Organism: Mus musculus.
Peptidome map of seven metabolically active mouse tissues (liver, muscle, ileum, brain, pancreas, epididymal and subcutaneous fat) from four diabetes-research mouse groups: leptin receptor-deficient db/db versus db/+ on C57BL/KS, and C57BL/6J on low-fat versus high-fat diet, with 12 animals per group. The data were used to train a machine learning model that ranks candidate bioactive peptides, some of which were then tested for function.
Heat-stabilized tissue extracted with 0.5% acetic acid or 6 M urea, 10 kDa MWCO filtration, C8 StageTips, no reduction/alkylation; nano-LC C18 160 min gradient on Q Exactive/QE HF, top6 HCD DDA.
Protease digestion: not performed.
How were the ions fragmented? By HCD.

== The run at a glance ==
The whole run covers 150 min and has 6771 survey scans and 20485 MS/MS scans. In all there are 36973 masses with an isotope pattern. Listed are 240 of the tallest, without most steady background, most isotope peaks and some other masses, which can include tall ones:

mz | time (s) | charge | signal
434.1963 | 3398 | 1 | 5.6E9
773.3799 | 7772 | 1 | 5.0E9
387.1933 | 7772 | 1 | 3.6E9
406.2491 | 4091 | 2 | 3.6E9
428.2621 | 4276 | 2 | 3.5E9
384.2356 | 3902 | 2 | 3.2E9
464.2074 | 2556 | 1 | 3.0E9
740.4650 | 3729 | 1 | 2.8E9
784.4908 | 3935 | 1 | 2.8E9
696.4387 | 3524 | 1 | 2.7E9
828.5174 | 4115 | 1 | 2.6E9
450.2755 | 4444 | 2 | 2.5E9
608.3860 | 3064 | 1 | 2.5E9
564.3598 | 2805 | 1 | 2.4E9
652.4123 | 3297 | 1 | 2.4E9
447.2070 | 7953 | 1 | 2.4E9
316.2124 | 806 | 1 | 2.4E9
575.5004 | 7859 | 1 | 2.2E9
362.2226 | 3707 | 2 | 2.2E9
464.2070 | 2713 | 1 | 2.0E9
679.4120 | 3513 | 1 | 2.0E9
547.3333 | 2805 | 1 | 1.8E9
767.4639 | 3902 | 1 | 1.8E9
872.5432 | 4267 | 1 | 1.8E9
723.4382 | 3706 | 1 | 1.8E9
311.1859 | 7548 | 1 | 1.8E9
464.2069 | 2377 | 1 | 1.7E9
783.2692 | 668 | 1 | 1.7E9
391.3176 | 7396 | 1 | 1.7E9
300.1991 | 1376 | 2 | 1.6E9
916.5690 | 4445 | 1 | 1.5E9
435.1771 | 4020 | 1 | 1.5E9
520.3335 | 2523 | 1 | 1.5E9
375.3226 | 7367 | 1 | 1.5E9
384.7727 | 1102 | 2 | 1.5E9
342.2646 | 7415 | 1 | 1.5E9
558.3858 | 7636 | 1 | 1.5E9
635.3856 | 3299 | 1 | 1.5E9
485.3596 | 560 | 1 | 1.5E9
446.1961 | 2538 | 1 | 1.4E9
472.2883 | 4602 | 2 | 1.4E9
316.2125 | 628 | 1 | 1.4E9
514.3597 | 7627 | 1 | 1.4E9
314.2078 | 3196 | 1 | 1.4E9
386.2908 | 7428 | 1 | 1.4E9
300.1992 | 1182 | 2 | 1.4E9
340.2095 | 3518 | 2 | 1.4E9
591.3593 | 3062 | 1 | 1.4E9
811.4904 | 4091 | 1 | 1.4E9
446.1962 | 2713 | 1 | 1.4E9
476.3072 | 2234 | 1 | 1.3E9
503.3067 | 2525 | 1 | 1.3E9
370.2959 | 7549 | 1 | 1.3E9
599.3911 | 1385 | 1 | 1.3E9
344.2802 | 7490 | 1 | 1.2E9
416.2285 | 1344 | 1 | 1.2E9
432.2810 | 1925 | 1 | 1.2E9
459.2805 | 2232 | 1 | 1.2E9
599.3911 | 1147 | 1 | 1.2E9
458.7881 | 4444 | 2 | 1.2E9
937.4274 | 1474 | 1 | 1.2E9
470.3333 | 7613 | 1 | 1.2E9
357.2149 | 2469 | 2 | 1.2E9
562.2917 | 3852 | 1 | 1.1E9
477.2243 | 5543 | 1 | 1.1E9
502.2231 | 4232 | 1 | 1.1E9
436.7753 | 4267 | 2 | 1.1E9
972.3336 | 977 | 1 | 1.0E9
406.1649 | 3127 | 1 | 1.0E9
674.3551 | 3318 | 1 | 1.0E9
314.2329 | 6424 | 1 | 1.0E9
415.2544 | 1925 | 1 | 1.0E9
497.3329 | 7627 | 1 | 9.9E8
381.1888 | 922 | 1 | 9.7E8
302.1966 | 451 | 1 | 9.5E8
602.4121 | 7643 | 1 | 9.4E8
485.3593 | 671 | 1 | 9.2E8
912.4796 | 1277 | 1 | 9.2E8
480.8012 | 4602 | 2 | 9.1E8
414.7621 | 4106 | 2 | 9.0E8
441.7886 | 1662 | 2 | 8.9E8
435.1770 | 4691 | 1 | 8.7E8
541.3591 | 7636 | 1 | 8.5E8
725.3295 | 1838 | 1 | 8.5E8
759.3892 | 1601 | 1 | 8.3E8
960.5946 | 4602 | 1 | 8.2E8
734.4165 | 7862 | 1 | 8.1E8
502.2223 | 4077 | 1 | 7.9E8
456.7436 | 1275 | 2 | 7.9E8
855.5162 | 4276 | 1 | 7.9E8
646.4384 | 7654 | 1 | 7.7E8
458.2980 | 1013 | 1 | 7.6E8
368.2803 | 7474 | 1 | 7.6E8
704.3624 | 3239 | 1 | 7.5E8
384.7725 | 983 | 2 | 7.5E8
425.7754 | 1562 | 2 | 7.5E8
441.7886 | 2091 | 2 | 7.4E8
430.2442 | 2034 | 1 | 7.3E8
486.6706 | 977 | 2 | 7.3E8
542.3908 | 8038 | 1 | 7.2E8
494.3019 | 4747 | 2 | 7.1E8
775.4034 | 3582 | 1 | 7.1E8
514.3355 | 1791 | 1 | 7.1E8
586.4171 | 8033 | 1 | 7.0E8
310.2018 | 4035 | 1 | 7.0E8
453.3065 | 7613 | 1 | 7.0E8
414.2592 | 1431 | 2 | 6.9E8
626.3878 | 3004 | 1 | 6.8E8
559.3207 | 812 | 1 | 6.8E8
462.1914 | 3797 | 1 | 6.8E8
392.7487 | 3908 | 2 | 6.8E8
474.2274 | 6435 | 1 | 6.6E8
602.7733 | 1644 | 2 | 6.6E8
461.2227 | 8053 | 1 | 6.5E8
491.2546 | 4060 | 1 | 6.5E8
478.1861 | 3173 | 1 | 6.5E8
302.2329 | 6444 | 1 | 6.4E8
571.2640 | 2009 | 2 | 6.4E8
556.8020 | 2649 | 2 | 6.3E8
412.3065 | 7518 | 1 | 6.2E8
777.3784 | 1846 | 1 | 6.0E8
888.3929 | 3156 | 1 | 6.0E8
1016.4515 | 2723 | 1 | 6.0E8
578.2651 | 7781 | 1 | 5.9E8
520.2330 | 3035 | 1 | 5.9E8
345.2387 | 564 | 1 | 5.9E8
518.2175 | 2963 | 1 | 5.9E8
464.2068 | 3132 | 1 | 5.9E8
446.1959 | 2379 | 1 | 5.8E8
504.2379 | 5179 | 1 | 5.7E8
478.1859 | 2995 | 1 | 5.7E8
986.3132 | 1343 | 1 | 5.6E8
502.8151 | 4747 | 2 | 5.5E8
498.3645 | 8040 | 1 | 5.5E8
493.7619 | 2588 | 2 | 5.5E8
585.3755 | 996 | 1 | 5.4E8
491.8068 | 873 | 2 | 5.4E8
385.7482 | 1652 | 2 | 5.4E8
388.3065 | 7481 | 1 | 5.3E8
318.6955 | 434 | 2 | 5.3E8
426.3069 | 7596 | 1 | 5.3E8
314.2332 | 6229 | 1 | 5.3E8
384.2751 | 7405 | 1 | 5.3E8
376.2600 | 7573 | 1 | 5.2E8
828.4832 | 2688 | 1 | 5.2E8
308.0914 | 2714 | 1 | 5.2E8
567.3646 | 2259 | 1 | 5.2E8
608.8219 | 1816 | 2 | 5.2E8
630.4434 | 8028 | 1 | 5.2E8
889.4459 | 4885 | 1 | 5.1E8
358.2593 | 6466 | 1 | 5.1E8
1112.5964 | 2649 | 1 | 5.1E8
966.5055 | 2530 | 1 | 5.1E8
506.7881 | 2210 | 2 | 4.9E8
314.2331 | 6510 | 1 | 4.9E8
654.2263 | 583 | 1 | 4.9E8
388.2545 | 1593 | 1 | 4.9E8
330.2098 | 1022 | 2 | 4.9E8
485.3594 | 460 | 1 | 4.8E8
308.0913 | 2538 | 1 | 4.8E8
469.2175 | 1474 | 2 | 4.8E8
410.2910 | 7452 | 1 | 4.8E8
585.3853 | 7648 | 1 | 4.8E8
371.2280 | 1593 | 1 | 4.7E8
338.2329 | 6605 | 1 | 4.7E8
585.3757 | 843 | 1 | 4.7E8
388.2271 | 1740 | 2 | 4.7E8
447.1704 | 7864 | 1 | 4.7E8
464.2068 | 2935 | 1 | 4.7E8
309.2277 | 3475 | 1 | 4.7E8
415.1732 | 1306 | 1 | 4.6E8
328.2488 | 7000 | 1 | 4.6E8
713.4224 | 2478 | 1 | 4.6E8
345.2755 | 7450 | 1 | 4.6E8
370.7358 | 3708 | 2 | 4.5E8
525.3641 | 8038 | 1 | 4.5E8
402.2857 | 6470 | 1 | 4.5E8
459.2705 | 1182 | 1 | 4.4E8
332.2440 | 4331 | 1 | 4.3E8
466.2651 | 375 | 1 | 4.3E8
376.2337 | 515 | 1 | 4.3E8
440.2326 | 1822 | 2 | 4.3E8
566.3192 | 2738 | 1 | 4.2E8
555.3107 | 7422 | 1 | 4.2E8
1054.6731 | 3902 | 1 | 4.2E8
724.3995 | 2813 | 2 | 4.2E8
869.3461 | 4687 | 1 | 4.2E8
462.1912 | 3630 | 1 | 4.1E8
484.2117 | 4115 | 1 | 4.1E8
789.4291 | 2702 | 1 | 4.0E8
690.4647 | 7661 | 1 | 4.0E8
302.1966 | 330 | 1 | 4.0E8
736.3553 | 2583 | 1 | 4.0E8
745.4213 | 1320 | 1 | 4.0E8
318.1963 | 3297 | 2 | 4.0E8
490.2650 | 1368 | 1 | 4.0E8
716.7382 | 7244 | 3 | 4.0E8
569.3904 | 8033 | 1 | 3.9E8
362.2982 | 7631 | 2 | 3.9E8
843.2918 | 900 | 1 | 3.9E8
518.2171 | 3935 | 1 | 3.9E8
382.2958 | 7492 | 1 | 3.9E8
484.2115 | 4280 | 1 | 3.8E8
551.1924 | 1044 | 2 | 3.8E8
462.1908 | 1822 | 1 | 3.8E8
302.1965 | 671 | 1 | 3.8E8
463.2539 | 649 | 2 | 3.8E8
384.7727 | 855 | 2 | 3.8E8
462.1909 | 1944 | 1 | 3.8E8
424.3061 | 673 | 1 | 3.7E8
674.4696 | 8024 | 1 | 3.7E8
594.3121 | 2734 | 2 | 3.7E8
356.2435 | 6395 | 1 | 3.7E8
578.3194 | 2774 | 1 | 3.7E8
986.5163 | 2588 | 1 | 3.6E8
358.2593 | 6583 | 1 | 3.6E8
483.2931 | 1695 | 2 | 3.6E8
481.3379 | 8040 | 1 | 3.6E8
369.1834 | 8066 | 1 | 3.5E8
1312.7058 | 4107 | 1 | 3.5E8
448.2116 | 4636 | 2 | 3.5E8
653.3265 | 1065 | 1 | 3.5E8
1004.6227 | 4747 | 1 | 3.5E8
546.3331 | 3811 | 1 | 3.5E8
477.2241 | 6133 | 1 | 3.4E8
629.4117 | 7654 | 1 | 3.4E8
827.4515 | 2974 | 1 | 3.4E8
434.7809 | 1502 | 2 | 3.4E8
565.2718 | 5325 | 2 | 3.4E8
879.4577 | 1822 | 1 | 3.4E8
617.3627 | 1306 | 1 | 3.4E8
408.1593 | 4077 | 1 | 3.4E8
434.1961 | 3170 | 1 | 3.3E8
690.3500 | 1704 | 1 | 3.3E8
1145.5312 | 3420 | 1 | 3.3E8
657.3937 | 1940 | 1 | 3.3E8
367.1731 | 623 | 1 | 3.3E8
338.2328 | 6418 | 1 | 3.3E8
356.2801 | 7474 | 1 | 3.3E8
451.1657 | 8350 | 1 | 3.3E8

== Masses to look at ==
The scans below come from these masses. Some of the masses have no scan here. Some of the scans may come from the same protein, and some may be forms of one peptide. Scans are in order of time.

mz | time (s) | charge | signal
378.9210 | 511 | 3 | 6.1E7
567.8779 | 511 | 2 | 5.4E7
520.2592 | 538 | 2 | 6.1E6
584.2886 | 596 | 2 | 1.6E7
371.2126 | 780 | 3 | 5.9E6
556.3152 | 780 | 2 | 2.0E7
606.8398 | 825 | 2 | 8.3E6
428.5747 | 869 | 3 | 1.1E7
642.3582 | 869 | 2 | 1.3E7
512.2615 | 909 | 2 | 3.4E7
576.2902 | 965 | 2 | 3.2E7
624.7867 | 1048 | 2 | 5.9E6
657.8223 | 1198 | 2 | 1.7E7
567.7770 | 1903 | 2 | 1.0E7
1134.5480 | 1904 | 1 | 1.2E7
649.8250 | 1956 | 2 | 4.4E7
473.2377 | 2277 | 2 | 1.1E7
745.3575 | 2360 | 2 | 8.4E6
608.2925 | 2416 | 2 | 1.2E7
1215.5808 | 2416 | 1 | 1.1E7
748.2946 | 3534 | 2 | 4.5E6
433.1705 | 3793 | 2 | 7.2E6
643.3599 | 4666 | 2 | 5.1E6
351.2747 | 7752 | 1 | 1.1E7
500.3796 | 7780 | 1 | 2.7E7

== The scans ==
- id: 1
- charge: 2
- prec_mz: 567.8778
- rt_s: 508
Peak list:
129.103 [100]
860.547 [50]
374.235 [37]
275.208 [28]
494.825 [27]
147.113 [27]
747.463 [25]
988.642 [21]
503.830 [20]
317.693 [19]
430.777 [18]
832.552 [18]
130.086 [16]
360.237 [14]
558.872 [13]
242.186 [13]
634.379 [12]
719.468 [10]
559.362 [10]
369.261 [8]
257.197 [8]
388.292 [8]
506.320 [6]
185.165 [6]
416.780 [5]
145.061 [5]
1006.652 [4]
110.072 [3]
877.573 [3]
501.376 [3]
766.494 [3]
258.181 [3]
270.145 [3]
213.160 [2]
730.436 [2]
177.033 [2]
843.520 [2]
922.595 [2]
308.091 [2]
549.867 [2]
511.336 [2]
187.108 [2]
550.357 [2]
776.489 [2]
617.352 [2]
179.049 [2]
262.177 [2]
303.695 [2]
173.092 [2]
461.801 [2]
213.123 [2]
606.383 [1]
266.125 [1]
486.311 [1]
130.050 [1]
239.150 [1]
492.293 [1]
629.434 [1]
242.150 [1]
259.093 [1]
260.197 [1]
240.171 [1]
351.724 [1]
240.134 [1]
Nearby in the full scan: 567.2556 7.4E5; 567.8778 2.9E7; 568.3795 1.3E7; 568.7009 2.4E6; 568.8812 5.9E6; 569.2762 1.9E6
Peptide call: IVRHQLLKK (confident)
From: Cytochrome c oxidase subunit 7C, mitochondrial (Cox7c, P17665)
Ion assignments:
110.07  Imm-H
129.10  y(1)-H2O
130.09  y(1)-NH3
147.11  y(1)
185.17  a(2)
213.16  b(2)
242.15  QL internal
242.19  LK internal
257.20  y(2)-H2O
258.18  y(2)-NH3
266.13  HQ internal
275.21  y(2)
317.69  b(5)^2+
369.26  b(3)
374.24  b(6)^2+
388.29  y(3)
430.78  b(7)^2+
461.80  y(7)^2+
486.31  b(8)-NH3^2+
492.29  HQLL internal
494.83  b(8)^2+
501.38  y(4)
506.32  b(4)
511.34  y(8)^2+
558.87  precursor-H2O^2+
559.36  precursor-NH3^2+
606.38  a(5)
617.35  b(5)-NH3
629.43  y(5)
634.38  b(5)
719.47  a(6)
730.44  b(6)-NH3
747.46  b(6)
766.49  y(6)
832.55  a(7)
843.52  b(7)-NH3
860.55  b(7)
922.60  y(7)
988.64  b(8)

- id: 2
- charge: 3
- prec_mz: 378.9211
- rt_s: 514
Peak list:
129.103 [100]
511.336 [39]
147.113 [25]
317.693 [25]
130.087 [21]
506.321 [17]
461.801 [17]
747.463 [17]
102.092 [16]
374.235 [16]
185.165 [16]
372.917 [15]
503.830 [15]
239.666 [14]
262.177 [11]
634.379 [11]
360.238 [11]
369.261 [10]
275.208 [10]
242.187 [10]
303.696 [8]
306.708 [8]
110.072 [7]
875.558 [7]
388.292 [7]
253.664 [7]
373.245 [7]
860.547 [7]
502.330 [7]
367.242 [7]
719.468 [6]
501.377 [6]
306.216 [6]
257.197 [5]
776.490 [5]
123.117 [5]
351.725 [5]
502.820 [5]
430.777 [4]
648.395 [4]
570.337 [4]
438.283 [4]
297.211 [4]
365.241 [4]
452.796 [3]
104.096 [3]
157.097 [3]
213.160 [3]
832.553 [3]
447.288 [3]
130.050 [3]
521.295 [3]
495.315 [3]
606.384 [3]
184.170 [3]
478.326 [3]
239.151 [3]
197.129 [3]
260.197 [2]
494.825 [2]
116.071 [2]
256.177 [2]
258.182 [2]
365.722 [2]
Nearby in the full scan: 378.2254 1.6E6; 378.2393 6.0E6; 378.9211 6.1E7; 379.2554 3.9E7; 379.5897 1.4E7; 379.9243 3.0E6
Same neutral mass as scan 1, at another charge and at about the same time. The peaks in common include that scan's b(7)^2+, b(8)^2+, y(1), y(2), y(3), y(4), y(7)^2+ and y(8)^2+.
Peptide call: IVRHQLLKK (confident)
From: Cytochrome c oxidase subunit 7C, mitochondrial (Cox7c, P17665)
Ion assignments:
110.07  Imm-H
129.10  y(1)-H2O
130.09  y(1)-NH3
147.11  y(1)
185.17  a(2)
213.16  b(2)
242.19  LK internal
253.66  b(4)^2+
256.18  VR internal
257.20  y(2)-H2O
258.18  y(2)-NH3
275.21  y(2)
306.71  y(5)-NH3^2+
317.69  b(5)^2+
365.72  b(6)-NH3^2+
369.26  b(3)
372.92  precursor-H2O^3+
373.25  precursor-NH3^3+
374.24  b(6)^2+
388.29  y(3)
430.78  b(7)^2+
461.80  y(7)^2+
478.33  a(4)
494.83  b(8)^2+
501.38  y(4)
502.82  y(8)-NH3^2+
506.32  b(4)
511.34  y(8)^2+
521.30  VRHQ internal
606.38  a(5)
634.38  b(5)
719.47  a(6)
747.46  b(6)
832.55  a(7)
860.55  b(7)

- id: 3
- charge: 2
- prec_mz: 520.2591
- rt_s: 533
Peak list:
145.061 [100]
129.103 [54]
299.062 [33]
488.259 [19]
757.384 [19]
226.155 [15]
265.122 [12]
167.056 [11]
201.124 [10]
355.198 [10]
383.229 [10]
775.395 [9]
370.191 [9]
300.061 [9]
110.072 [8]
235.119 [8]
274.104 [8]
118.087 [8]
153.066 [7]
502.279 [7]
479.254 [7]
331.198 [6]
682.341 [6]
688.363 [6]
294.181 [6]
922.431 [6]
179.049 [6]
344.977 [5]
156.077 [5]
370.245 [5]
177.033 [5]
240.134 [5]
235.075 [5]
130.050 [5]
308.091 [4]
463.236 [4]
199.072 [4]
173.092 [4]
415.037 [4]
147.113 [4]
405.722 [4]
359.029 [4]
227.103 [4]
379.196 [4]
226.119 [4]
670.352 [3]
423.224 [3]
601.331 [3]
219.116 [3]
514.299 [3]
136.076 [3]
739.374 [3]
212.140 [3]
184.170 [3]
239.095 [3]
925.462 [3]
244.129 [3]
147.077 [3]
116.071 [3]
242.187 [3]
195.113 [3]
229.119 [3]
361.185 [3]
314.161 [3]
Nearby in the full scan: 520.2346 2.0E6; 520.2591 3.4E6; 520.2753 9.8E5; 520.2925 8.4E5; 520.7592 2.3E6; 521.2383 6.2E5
Peptide call: KLQGSSSSM(ox)V (fairly confident)
From: Vesicle transport protein GOT1A (Golt1a, Q9DCQ3)
Ion assignments:
118.09  y(1)
201.12  y(2)-CH4SO
242.19  b(2)
265.12  y(2)
370.25  b(3)
379.20  b(8)-H2O^2+
488.26  precursor-CH4SO^2+
514.30  b(5)
601.33  b(6)
670.35  b(7)-H2O
688.36  b(7)
757.38  b(8)-H2O
775.40  b(8)
922.43  b(9)

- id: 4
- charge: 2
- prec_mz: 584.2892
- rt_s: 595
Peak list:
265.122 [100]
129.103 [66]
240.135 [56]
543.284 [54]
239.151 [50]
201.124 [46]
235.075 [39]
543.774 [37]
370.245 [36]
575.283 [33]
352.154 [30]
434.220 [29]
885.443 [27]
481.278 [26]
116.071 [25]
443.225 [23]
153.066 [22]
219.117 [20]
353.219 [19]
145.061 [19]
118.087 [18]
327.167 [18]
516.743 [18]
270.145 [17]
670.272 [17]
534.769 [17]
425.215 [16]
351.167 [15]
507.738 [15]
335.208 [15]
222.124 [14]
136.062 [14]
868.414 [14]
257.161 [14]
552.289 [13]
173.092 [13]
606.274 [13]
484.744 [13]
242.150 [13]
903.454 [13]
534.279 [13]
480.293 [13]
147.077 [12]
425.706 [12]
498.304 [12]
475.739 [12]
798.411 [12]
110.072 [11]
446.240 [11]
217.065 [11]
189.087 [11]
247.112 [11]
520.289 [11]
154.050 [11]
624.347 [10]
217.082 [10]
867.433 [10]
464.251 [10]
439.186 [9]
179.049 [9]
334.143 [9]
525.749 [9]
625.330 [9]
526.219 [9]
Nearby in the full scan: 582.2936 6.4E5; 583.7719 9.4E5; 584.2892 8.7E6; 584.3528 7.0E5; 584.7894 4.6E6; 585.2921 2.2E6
Relative to scan 3, the neutral mass is about 128.06 Da heavier. Recurring here: scan 3's y(1) and y(2). Moved by the same mass: that scan's b(2) to 370.25 (b(3) here), b(3) to 498.30 (b(4) here), b(8) to 903.45 (b(9) here).
Peptide call: QKLQGSSSSM(ox)V (confident)
From: Vesicle transport protein GOT1A (Golt1a, Q9DCQ3)
Ion assignments:
118.09  y(1)
145.06  GS internal
201.12  y(2)-CH4SO
217.07  SM(ox)-H2O internal
235.08  SM(ox) internal
239.15  b(2)-H2O
240.14  b(2)-NH3
242.15  LQ internal
247.11  y(2)-H2O
257.16  b(2)
265.12  y(2)
334.14  y(3)-H2O
352.15  y(3)
353.22  b(3)-NH3
370.25  b(3)
439.19  y(4)
443.23  b(9)-H2O^2+
480.29  b(4)-H2O
481.28  b(4)-NH3
498.30  b(4)
516.74  b(10)-H2O^2+
525.75  b(10)^2+
526.22  y(5)
552.29  precursor-CH4SO^2+
575.28  precursor-H2O^2+
606.27  y(7)-CH4SO
624.35  b(6)-H2O
625.33  b(6)-NH3
670.27  y(7)
798.41  b(8)-H2O
885.44  b(9)-H2O
903.45  b(9)

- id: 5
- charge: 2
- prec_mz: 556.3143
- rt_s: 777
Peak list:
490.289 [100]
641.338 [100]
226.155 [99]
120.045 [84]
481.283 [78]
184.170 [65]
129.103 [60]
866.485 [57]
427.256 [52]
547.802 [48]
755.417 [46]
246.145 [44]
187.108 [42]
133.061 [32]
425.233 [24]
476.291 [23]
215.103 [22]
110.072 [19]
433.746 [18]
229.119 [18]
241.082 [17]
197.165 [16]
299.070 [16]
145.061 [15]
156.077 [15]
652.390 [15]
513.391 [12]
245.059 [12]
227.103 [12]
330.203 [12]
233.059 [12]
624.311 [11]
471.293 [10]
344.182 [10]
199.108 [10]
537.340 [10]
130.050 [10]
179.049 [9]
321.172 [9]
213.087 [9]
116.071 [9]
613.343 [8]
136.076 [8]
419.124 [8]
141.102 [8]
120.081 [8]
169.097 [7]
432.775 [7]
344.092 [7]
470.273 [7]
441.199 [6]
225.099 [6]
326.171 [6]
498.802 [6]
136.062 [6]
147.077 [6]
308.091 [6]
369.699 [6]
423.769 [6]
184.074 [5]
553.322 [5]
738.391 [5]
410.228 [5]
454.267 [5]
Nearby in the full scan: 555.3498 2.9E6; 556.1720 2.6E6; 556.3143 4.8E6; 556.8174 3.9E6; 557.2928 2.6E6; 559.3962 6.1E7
Peptide call: DVVRGNPKLN (confident)
From: Plastin-2 (Lcp1, Q61233)
Ion assignments:
133.06  y(1)
187.11  a(2)
215.10  b(2)
226.16  PK internal
229.12  y(2)-NH3
246.15  y(2)
321.17  b(6)^2+
369.70  b(7)^2+
425.23  b(8)-NH3^2+
433.75  b(8)^2+
454.27  y(4)-NH3
470.27  b(4)
471.29  y(4)
481.28  b(9)-H2O^2+
490.29  b(9)^2+
498.80  y(9)^2+
547.80  precursor-NH3^2+
613.34  a(6)
624.31  b(6)-NH3
641.34  b(6)
738.39  b(7)
866.49  b(8)

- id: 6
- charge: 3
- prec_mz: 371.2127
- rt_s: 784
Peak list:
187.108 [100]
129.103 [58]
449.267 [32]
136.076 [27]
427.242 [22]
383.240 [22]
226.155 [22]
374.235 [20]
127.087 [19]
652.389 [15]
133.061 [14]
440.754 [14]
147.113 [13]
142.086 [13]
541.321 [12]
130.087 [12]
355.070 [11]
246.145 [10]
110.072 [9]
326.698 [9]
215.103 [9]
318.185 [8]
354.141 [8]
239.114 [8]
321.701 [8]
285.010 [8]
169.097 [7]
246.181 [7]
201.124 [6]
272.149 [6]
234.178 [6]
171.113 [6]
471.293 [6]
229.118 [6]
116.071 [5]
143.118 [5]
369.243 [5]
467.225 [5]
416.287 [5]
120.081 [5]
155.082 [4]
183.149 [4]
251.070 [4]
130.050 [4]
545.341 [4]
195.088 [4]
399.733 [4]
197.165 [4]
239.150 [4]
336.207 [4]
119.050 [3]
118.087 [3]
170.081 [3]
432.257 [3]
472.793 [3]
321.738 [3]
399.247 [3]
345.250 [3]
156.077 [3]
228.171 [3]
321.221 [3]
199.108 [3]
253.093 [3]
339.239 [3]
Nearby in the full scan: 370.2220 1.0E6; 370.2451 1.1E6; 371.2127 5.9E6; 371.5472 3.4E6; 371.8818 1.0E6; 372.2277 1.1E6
The same neutral mass as scan 5, at another charge and at about the same time. Recurring here: that scan's b(2), y(1), y(2) and y(4).
Peptide call: DVVRGNPKLN (confident)
From: Plastin-2 (Lcp1, Q61233)
Ion assignments:
133.06  y(1)
187.11  a(2)
215.10  b(2)
229.12  y(2)-NH3
246.15  y(2)
339.24  PKL internal
399.73  y(7)^2+
427.24  VRGN internal
440.75  y(8)-NH3^2+
449.27  y(8)^2+
471.29  y(4)
Looks chimeric with: THDLPKAVVK [z=3] - y(1) 147.11, b(2) 239.11, y(2) 246.18, y(3) 345.25, b(3) 354.14, y(4) 416.29, b(4) 467.23

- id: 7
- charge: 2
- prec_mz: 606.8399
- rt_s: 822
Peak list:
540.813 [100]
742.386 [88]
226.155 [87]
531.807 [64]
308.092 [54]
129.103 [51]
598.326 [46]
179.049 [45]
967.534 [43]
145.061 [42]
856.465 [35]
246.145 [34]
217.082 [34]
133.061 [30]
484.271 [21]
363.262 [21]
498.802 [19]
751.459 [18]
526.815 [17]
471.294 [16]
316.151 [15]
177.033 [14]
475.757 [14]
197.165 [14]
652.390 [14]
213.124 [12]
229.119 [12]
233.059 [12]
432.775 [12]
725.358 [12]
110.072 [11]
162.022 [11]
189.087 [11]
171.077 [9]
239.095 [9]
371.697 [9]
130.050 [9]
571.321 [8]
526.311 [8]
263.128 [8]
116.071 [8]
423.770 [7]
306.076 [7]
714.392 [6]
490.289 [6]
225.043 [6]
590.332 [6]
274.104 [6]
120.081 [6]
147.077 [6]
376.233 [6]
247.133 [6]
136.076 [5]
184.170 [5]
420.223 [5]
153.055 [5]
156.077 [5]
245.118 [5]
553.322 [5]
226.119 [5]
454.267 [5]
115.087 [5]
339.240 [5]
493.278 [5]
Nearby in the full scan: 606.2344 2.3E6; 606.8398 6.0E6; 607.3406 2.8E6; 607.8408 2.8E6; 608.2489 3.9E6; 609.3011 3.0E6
Against scan 6, this peptide measures about 101.05 Da heavier. Shared peaks include scan 6's y(1), y(2) and y(4). Moved by the same mass: scan 6's b(2) to 316.15 (b(3) here).
Peptide call: TDVVRGNPKLN (confident)
From: Plastin-2 (Lcp1, Q61233)
Ion assignments:
133.06  y(1)
189.09  a(2)
217.08  b(2)
226.16  PK internal
229.12  y(2)-NH3
246.15  y(2)
316.15  b(3)
339.24  PKL internal
371.70  b(7)^2+
420.22  b(8)^2+
454.27  y(4)-NH3
471.29  y(4)
475.76  b(9)-NH3^2+
484.27  b(9)^2+
490.29  y(9)-NH3^2+
498.80  y(9)^2+
531.81  b(10)-H2O^2+
540.81  b(10)^2+
571.32  b(5)
598.33  precursor-NH3^2+
714.39  a(7)
725.36  b(7)-NH3
742.39  b(7)
967.53  b(9)

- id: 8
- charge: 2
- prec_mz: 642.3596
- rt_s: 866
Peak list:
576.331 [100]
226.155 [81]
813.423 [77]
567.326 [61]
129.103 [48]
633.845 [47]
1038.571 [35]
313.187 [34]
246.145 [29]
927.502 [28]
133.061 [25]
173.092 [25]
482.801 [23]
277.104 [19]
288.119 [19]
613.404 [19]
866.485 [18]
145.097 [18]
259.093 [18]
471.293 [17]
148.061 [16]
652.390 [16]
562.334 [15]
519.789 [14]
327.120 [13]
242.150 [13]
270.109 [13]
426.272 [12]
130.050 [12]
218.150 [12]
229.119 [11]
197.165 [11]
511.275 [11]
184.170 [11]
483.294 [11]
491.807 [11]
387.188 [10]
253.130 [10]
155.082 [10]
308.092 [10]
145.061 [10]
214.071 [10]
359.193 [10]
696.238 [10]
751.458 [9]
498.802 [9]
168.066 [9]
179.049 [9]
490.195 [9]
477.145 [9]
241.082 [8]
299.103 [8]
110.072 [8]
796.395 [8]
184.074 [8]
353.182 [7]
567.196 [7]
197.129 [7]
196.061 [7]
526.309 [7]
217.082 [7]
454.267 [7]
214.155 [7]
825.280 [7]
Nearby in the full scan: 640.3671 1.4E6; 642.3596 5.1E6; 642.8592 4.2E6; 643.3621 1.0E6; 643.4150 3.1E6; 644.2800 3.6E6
Compared with scan 7, this peptide measures about 71.04 Da heavier. Recurring here: that scan's y(1), y(2), y(4) and y(9)^2+. Shifted by that mass, divided by the ion's charge: that scan's b(2) to 288.12 (b(3) here), b(3) to 387.19 (b(4) here), b(7) to 813.42 (b(8) here), b(9) to 1038.57 (b(10) here), b(9)^2+ to 519.79 (b(10)^2+ here).
Peptide call: ATDVVRGNPKLN (confident)
From: Plastin-2 (Lcp1, Q61233)
Ion assignments:
133.06  y(1)
145.10  a(2)
155.08  b(2)-H2O
173.09  b(2)
217.08  TD internal
226.16  PK internal
229.12  y(2)-NH3
246.15  y(2)
270.11  b(3)-H2O
288.12  b(3)
359.19  a(4)
387.19  b(4)
454.27  y(4)-NH3
471.29  y(4)
498.80  y(9)^2+
511.28  b(10)-NH3^2+
519.79  b(10)^2+
567.33  b(11)-H2O^2+
576.33  b(11)^2+
633.85  precursor-NH3^2+
796.40  b(8)-NH3
813.42  b(8)
1038.57  b(10)

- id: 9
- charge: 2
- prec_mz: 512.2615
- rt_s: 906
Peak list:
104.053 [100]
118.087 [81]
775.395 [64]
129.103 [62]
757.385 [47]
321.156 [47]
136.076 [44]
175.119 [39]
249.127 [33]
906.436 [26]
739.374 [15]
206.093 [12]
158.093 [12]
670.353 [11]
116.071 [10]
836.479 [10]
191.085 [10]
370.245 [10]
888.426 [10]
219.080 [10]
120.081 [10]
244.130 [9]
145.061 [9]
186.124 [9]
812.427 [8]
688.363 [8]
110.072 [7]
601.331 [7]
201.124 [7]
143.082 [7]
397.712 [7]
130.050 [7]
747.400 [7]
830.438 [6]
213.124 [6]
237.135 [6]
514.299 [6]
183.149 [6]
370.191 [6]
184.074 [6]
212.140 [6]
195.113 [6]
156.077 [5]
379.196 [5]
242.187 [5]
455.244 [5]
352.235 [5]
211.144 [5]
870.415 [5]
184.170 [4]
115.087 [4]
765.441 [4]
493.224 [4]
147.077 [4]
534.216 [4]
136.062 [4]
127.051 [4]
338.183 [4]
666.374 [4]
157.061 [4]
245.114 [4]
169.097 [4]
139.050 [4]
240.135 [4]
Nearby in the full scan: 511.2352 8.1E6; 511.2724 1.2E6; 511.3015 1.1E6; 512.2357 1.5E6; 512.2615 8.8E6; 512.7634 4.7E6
Compared with scan 3, the neutral mass is about 16.00 Da lighter. The peaks in common include scan 3's b(2), b(3), b(5), b(6), b(7), b(8) and y(1). Shifted by that mass: that scan's b(9) to 906.44, y(2) to 249.13.
Peptide call: KLQGSSSSMV (confident)
From: Vesicle transport protein GOT1A (Golt1a, Q9DCQ3)
Ion assignments:
104.05  Imm-M
118.09  y(1)
127.05  GS-H2O internal
145.06  GS internal
191.09  SM-CO internal
219.08  SM internal
242.19  b(2)
249.13  y(2)
352.24  b(3)-H2O
370.25  b(3)
379.20  b(8)-H2O^2+
514.30  b(5)
601.33  b(6)
670.35  b(7)-H2O
688.36  b(7)
747.40  a(8)
757.39  b(8)-H2O
775.40  b(8)
888.43  b(9)-H2O
906.44  b(9)

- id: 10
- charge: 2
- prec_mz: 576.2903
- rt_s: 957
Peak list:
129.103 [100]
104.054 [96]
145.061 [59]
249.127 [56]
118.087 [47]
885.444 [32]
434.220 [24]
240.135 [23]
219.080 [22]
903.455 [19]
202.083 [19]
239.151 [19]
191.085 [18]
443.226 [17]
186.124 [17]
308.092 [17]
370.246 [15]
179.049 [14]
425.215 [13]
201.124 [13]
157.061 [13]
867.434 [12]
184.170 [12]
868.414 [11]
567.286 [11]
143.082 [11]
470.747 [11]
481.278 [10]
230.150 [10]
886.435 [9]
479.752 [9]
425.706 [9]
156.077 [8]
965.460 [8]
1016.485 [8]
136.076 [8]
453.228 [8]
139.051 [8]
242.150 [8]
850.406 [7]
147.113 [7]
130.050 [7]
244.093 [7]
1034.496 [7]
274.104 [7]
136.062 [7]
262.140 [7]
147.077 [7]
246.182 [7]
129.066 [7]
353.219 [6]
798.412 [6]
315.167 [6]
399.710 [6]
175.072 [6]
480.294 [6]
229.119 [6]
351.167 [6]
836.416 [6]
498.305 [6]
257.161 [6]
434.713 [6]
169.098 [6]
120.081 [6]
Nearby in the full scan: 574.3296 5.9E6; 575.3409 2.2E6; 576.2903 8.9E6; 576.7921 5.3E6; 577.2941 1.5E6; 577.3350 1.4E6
Against scan 4, the neutral mass is about 16.00 Da lighter. Recurring here: that scan's b(2), b(3), b(4), b(9) and y(1). Moved by the same mass: that scan's y(2) to 249.13.
Peptide call: QKLQGSSSSMV (confident)
From: Vesicle transport protein GOT1A (Golt1a, Q9DCQ3)
Ion assignments:
104.05  Imm-M
118.09  y(1)
145.06  GS internal
147.08  SS-CO internal
157.06  SS-H2O internal
175.07  SS internal
191.09  SM-CO internal
219.08  SM internal
239.15  b(2)-H2O
240.14  b(2)-NH3
242.15  LQ internal
249.13  y(2)
257.16  b(2)
353.22  b(3)-NH3
370.25  b(3)
399.71  b(8)-H2O^2+
443.23  b(9)-H2O^2+
480.29  b(4)-H2O
481.28  b(4)-NH3
498.31  b(4)
567.29  precursor-H2O^2+
798.41  b(8)-H2O
885.44  b(9)-H2O
886.44  b(9)-NH3
903.46  b(9)
1016.49  b(10)-H2O
1034.50  b(10)

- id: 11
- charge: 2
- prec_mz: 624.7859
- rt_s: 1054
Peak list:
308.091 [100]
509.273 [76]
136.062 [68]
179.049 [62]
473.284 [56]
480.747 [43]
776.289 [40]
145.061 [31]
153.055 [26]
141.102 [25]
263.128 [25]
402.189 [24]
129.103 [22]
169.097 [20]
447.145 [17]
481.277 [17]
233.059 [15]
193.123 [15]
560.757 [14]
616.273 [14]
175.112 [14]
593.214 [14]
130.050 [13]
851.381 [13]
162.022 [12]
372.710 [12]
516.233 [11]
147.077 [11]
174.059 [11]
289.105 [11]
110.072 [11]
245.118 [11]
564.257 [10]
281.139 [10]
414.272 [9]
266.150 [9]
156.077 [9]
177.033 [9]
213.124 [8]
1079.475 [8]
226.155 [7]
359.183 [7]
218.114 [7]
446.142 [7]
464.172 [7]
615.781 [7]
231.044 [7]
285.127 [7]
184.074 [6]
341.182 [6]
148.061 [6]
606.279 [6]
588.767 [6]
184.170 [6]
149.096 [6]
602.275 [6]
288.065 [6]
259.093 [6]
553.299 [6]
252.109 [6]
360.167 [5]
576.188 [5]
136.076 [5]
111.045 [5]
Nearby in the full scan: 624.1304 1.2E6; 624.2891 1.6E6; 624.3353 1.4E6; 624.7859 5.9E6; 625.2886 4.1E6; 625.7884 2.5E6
Peptide call: (ac)-MDSERDVRAQ (confident)
From: UDP-N-acetylhexosamine pyrophosphorylase-like protein 1 (Uap1l1, Q3TW96)
Ion assignments:
130.05  y(1)-NH3
147.08  y(1)
174.06  b(1)
218.11  y(2)
372.71  y(6)^2+
473.28  y(4)
480.75  y(8)^2+
516.23  b(8)^2+
615.78  precursor-H2O^2+
616.27  precursor-NH3^2+
776.29  b(6)

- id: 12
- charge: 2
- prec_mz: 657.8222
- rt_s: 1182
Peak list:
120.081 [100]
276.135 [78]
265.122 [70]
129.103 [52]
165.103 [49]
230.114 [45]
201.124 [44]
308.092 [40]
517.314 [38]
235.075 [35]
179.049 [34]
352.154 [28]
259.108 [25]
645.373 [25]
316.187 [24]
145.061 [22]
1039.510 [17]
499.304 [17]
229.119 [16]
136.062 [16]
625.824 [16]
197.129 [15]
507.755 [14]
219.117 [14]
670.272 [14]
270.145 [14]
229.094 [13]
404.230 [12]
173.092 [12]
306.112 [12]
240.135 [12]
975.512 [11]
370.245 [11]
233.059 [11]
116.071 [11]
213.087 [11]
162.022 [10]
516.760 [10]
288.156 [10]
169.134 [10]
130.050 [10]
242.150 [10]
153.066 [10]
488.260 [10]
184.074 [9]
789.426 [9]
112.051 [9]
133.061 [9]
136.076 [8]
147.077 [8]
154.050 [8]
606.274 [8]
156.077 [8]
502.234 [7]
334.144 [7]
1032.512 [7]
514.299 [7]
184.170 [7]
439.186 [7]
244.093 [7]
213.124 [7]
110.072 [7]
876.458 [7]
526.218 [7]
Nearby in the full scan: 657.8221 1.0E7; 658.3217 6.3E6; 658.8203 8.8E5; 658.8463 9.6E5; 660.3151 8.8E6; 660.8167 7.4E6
Compared with scan 4, the neutral mass is about 147.07 Da heavier. Shared peaks include scan 4's y(2), y(3), y(4), y(5) and y(7). Shifted by that mass: scan 4's b(2) to 404.23 (b(3) here), b(3) to 517.31 (b(4) here), b(4) to 645.37 (b(5) here).
Peptide call: FQKLQGSSSSM(ox)V (confident)
From: Vesicle transport protein GOT1A (Golt1a, Q9DCQ3)
Ion assignments:
120.08  Imm-F
201.12  y(2)-CH4SO
259.11  b(2)-NH3
265.12  y(2)
276.14  b(2)
288.16  y(3)-CH4SO
334.14  y(3)-H2O
352.15  y(3)
370.25  QKL internal
404.23  b(3)
439.19  y(4)
499.30  b(4)-H2O
516.76  b(10)-H2O^2+
517.31  b(4)
526.22  y(5)
606.27  y(7)-CH4SO
625.82  precursor-CH4SO^2+
645.37  b(5)
670.27  y(7)
789.43  b(7)
876.46  b(8)
975.51  y(10)-CH4SO
1032.51  b(10)-H2O
1039.51  y(10)

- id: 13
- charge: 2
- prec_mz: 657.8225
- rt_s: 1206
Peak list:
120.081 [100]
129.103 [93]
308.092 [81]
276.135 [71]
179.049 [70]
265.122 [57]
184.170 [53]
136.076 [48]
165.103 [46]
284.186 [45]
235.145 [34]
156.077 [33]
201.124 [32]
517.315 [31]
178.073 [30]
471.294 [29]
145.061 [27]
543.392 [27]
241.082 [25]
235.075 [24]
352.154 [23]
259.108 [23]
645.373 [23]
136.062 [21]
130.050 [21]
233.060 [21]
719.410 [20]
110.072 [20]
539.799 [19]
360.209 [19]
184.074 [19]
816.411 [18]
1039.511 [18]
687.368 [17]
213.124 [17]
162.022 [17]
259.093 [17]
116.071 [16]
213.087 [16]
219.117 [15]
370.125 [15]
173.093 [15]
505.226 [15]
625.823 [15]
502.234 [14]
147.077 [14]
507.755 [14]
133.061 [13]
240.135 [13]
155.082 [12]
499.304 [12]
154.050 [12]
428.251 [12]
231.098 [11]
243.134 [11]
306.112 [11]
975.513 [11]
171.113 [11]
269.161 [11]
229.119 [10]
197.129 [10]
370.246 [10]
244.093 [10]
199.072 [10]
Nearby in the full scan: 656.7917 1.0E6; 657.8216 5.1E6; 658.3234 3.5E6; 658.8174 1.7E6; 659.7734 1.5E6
Same precursor as scan 12 and at about the same time. Shared peaks include scan 12's b(2), b(4), b(5), y(2), y(3) and y(10).
Peptide call: FQKLQGSSSSM(ox)V (fairly confident)
From: Vesicle transport protein GOT1A (Golt1a, Q9DCQ3)
Ion assignments:
120.08  Imm-F
201.12  y(2)-CH4SO
259.11  b(2)-NH3
265.12  y(2)
276.14  b(2)
352.15  y(3)
370.25  QKL internal
499.30  b(4)-H2O
517.32  b(4)
625.82  precursor-CH4SO^2+
645.37  b(5)
975.51  y(10)-CH4SO
1039.51  y(10)

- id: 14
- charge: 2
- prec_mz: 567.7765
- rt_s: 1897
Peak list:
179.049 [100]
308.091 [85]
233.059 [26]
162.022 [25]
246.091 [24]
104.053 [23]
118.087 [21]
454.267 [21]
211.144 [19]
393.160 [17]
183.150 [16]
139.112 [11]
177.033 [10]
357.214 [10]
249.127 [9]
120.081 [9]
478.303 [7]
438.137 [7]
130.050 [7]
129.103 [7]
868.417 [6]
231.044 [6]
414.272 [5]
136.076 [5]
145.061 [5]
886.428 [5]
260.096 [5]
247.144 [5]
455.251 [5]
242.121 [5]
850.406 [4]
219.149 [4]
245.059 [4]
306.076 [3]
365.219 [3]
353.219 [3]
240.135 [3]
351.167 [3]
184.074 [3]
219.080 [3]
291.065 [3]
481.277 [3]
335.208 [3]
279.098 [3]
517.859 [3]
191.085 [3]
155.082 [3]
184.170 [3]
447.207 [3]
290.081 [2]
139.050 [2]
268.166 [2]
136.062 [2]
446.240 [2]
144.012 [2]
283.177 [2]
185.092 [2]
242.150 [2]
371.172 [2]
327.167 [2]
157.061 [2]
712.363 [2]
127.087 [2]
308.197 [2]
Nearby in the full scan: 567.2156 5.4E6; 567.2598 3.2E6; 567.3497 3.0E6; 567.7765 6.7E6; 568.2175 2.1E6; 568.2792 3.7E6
Relative to scan 10, this peptide measures about 17.03 Da lighter. The peaks in common include that scan's y(1) and y(2). Shifted by that mass: scan 10's b(2) to 240.14, b(3) to 353.22, b(4) to 481.28, b(9) to 886.43.
Peptide call: (pyro)-QKLQGSSSSMV (fairly confident)
From: Vesicle transport protein GOT1A (Golt1a, Q9DCQ3)
Ion assignments:
104.05  Imm-M
118.09  y(1)
240.14  b(2)
249.13  y(2)
335.21  b(3)-H2O
353.22  b(3)
481.28  b(4)
712.36  b(7)
868.42  b(9)-H2O
886.43  b(9)

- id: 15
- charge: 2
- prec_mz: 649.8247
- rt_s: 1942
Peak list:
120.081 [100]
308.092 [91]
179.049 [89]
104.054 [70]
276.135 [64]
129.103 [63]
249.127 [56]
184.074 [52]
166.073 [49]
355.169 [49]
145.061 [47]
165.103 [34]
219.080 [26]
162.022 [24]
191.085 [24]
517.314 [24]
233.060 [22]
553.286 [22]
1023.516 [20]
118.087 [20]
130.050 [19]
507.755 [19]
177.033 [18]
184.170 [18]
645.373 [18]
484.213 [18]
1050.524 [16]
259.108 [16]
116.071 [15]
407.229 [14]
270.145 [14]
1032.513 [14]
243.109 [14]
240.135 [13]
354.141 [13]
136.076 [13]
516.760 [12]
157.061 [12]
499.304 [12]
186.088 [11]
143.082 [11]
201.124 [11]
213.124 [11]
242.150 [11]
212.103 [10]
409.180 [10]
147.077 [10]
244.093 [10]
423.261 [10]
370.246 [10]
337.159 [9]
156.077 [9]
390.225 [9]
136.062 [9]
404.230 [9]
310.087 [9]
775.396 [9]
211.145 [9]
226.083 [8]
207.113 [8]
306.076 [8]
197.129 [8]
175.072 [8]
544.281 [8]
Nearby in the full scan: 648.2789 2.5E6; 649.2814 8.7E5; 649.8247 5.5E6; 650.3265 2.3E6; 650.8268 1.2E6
Against scan 12, this peptide measures about 15.99 Da lighter. Recurring here: scan 12's b(2), b(3), b(4) and b(5). Shifted by that mass: scan 12's y(2) to 249.13, y(10) to 1023.52.
Peptide call: FQKLQGSSSSMV (confident)
From: Vesicle transport protein GOT1A (Golt1a, Q9DCQ3)
Ion assignments:
104.05  Imm-M
118.09  y(1)
120.08  Imm-F
249.13  y(2)
259.11  b(2)-NH3
276.14  b(2)
370.25  QKL internal
404.23  b(3)
499.30  b(4)-H2O
516.76  b(10)-H2O^2+
517.31  b(4)
645.37  b(5)
1023.52  y(10)
1032.51  b(10)-H2O
1050.52  b(10)

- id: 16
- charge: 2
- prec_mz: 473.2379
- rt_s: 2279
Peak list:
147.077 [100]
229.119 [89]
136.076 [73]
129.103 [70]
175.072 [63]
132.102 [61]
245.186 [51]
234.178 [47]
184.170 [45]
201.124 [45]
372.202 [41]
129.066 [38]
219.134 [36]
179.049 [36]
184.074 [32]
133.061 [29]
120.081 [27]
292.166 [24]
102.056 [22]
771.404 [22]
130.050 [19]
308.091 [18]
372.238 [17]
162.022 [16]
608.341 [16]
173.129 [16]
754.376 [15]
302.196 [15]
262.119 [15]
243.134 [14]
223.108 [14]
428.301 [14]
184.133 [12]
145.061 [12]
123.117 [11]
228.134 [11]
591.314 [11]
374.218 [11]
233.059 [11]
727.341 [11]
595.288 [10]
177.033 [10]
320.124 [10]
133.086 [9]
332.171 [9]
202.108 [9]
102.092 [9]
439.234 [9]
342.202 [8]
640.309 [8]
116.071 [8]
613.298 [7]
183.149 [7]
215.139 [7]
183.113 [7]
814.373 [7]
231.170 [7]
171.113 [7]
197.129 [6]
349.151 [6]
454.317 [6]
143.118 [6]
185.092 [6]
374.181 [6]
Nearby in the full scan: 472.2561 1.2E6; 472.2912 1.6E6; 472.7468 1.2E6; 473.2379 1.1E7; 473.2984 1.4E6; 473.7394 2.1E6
Peptide call: SSYKFNSL (confident)
From: Acyl-coenzyme A synthetase ACSM3, mitochondrial (Acsm3, Q3UNX5)
Ion assignments:
120.08  Imm-F
132.10  y(1)
136.08  Imm-Y
147.08  a(2)
175.07  b(2)
201.12  y(2)-H2O
219.13  y(2)
320.12  b(3)-H2O
349.15  FNS internal
439.23  YKF internal
591.31  y(5)-NH3
595.29  b(5)-H2O
608.34  y(5)
613.30  b(5)
727.34  b(6)
754.38  y(6)-NH3
771.40  y(6)
814.37  b(7)

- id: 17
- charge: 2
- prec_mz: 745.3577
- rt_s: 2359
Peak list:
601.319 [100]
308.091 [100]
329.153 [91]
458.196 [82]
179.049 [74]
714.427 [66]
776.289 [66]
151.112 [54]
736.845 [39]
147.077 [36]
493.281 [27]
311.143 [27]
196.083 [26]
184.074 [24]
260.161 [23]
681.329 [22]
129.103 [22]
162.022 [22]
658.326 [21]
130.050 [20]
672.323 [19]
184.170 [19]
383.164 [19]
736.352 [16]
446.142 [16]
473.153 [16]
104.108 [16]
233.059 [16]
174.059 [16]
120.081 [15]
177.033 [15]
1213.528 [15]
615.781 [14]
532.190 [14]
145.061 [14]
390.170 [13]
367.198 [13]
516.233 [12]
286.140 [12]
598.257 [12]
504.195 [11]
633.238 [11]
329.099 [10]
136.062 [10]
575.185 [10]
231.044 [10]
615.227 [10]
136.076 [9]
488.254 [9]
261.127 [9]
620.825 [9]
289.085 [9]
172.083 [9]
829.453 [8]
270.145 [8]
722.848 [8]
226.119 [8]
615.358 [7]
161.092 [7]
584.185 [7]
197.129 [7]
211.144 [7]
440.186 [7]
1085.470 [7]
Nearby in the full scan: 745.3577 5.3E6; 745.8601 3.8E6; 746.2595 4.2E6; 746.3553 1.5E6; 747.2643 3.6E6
Compared with scan 11, this peptide measures about 241.14 Da heavier. The peaks in common include scan 11's b(1), b(6), b(8)^2+ and y(1). Shifted by that mass, divided by the ion's charge: that scan's y(4) to 714.43 (y(6) here), y(6)^2+ to 493.28 (y(8)^2+ here), y(8)^2+ to 601.32 (y(10)^2+ here).
Peptide call: (ac)-MDSERDVRAQLQ (confident)
From: UDP-N-acetylhexosamine pyrophosphorylase-like protein 1 (Uap1l1, Q3TW96)
Ion assignments:
130.05  y(1)-NH3
147.08  y(1)
174.06  b(1)
260.16  y(2)
289.09  b(2)
493.28  y(8)^2+
516.23  b(8)^2+
601.32  y(10)^2+
615.36  y(5)
615.78  b(10)^2+
672.32  b(11)^2+
714.43  y(6)
736.35  precursor-H2O^2+
736.85  precursor-NH3^2+
776.29  b(6)
829.45  y(7)
1085.47  b(9)-NH3
1213.53  b(10)-NH3

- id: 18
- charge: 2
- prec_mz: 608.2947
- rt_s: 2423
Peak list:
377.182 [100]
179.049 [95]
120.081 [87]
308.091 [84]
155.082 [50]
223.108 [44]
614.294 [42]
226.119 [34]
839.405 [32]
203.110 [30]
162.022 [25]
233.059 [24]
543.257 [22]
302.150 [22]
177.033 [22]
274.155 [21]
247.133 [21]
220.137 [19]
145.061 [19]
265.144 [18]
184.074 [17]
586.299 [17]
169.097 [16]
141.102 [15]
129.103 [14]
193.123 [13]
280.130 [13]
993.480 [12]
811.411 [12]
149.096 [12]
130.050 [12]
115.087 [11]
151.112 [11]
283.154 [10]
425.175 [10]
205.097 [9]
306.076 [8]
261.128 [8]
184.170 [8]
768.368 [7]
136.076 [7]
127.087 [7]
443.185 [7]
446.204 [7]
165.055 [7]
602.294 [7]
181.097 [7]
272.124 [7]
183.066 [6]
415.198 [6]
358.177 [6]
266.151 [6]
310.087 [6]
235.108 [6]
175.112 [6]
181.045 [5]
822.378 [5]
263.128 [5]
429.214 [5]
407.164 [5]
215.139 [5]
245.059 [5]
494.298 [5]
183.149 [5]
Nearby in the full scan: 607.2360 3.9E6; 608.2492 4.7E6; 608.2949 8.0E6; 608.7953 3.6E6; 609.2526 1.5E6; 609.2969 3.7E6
Peptide call: APPYGQPQPGFG (confident)
From: Clathrin heavy chain 1 (Cltc, Q68FD5)
Ion assignments:
120.08  Imm-F
136.08  Imm-Y
141.10  a(2)
169.10  b(2)
205.10  y(2)-H2O
223.11  y(2)
266.15  b(3)
280.13  y(3)
302.15  PGF internal
358.18  PPY internal
377.18  y(4)
415.20  PPYG internal
429.21  b(4)
446.20  PYGQ internal
543.26  PPYGQ internal
586.30  a(6)
602.29  y(6)
614.29  b(6)
811.41  a(8)
822.38  b(8)-NH3
839.41  b(8)
993.48  b(10)

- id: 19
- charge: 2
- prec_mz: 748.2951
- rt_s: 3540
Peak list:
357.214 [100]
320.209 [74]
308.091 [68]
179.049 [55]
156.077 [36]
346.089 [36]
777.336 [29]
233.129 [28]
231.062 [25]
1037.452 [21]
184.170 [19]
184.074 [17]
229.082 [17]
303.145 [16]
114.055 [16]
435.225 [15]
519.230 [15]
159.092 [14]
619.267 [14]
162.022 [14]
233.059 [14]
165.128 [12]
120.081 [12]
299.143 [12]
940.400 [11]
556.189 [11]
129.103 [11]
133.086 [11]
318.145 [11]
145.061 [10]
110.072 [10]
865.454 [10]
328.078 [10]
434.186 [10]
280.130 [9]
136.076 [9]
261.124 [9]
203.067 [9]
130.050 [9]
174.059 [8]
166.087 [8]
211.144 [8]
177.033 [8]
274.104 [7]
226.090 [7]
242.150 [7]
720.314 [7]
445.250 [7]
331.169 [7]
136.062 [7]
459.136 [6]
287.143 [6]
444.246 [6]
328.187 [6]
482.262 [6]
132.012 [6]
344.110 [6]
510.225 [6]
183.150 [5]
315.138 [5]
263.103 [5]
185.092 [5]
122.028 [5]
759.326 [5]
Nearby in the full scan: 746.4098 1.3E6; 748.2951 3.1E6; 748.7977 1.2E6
Peptide call: (ac)-ADDDPYGTGQMFH (confident)
From: Nuclear factor NF-kappa-B p105 subunit (Nfkb1, P25799)
Ion assignments:
110.07  Imm-H
114.06  b(1)
120.08  Imm-F
136.08  Imm-Y
156.08  y(1)
229.08  b(2)
303.15  y(2)
318.15  PYG internal
344.11  b(3)
346.09  DDD internal
434.19  y(3)
459.14  b(4)
510.23  y(9)-H2O^2+
519.23  y(9)^2+
556.19  b(5)
619.27  y(5)
720.31  y(6)
759.33  y(7)-H2O
777.34  y(7)
940.40  y(8)
1037.45  y(9)

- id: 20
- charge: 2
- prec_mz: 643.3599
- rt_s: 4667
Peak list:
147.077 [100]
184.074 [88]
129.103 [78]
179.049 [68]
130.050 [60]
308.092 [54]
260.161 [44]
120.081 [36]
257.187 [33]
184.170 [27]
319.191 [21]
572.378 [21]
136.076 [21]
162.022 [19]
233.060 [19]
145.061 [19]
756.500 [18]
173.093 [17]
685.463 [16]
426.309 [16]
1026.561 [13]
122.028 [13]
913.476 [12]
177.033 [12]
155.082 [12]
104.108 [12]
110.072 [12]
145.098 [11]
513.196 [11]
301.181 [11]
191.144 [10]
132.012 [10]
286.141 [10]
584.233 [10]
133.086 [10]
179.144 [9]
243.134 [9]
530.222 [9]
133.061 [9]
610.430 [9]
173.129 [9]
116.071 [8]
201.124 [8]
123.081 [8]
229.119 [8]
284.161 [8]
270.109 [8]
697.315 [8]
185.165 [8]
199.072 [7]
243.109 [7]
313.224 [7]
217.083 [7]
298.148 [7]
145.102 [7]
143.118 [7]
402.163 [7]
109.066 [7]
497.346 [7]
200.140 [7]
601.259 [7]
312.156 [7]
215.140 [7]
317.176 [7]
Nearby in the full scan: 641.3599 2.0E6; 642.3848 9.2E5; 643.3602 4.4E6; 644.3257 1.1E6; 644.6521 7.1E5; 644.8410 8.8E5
Peptide call: ATDNQAIKALLQ (confident)
From: Myotrophin (Mtpn, P62774)
Ion assignments:
130.05  y(1)-NH3
145.10  a(2)
147.08  y(1)
155.08  b(2)-H2O
173.09  b(2)
243.13  y(2)-NH3
260.16  y(2)
270.11  b(3)-H2O
313.22  AIK internal
402.16  b(4)
426.31  IKAL internal
513.20  b(5)-NH3
530.22  b(5)
572.38  y(5)
584.23  b(6)-NH3
601.26  b(6)
685.46  y(6)
697.32  b(7)-NH3
756.50  y(7)
913.48  b(9)
1026.56  b(10)

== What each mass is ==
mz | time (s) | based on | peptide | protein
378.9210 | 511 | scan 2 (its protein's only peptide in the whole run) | IVRHQLLKK | Cox7c (rests on one peptide)
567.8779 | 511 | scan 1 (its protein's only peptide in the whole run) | IVRHQLLKK | Cox7c (rests on one peptide)
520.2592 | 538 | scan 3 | KLQGSSSSM(ox)V | Golt1a
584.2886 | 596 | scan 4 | QKLQGSSSSM(ox)V | Golt1a
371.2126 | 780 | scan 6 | DVVRGNPKLN | Lcp1
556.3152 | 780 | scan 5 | DVVRGNPKLN | Lcp1
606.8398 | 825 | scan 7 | TDVVRGNPKLN | Lcp1
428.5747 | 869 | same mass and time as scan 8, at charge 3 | ATDVVRGNPKLN | Lcp1
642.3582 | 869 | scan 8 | ATDVVRGNPKLN | Lcp1
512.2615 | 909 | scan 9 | KLQGSSSSMV | Golt1a
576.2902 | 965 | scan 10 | QKLQGSSSSMV | Golt1a
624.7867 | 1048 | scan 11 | (ac)-MDSERDVRAQ | Uap1l1
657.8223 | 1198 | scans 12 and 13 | FQKLQGSSSSM(ox)V | Golt1a
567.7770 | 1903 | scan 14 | (pyro)-QKLQGSSSSMV | Golt1a
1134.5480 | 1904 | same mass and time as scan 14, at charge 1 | (pyro)-QKLQGSSSSMV | Golt1a
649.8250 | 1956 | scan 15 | FQKLQGSSSSMV | Golt1a
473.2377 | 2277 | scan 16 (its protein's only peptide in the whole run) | SSYKFNSL | Acsm3 (rests on one peptide)
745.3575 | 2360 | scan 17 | (ac)-MDSERDVRAQLQ | Uap1l1
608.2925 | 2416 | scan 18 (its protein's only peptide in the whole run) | APPYGQPQPGFG | Cltc (rests on one peptide)
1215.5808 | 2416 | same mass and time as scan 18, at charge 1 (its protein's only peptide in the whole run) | APPYGQPQPGFG | Cltc (rests on one peptide)
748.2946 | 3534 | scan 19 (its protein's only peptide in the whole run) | (ac)-ADDDPYGTGQMFH | Nfkb1 (rests on one peptide)
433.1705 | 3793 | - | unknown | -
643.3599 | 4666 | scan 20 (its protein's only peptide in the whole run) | ATDNQAIKALLQ | Mtpn (rests on one peptide)
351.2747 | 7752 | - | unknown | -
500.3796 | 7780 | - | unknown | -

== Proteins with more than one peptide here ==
- Scans 3, 4, 9, 10, 12, 13, 14 and 15: 3 peptides of Vesicle transport protein GOT1A (Golt1a, Q9DCQ3). These scans cover residues 122-133 of its 133 residues.
- Scans 5, 6, 7 and 8: 3 peptides of Plastin-2 (Lcp1, Q61233). These scans cover residues 352-363 of its 627 residues.
- Scans 11 and 17: 2 peptides of UDP-N-acetylhexosamine pyrophosphorylase-like protein 1 (Uap1l1, Q3TW96). These scans cover residues 1-12 of its 507 residues.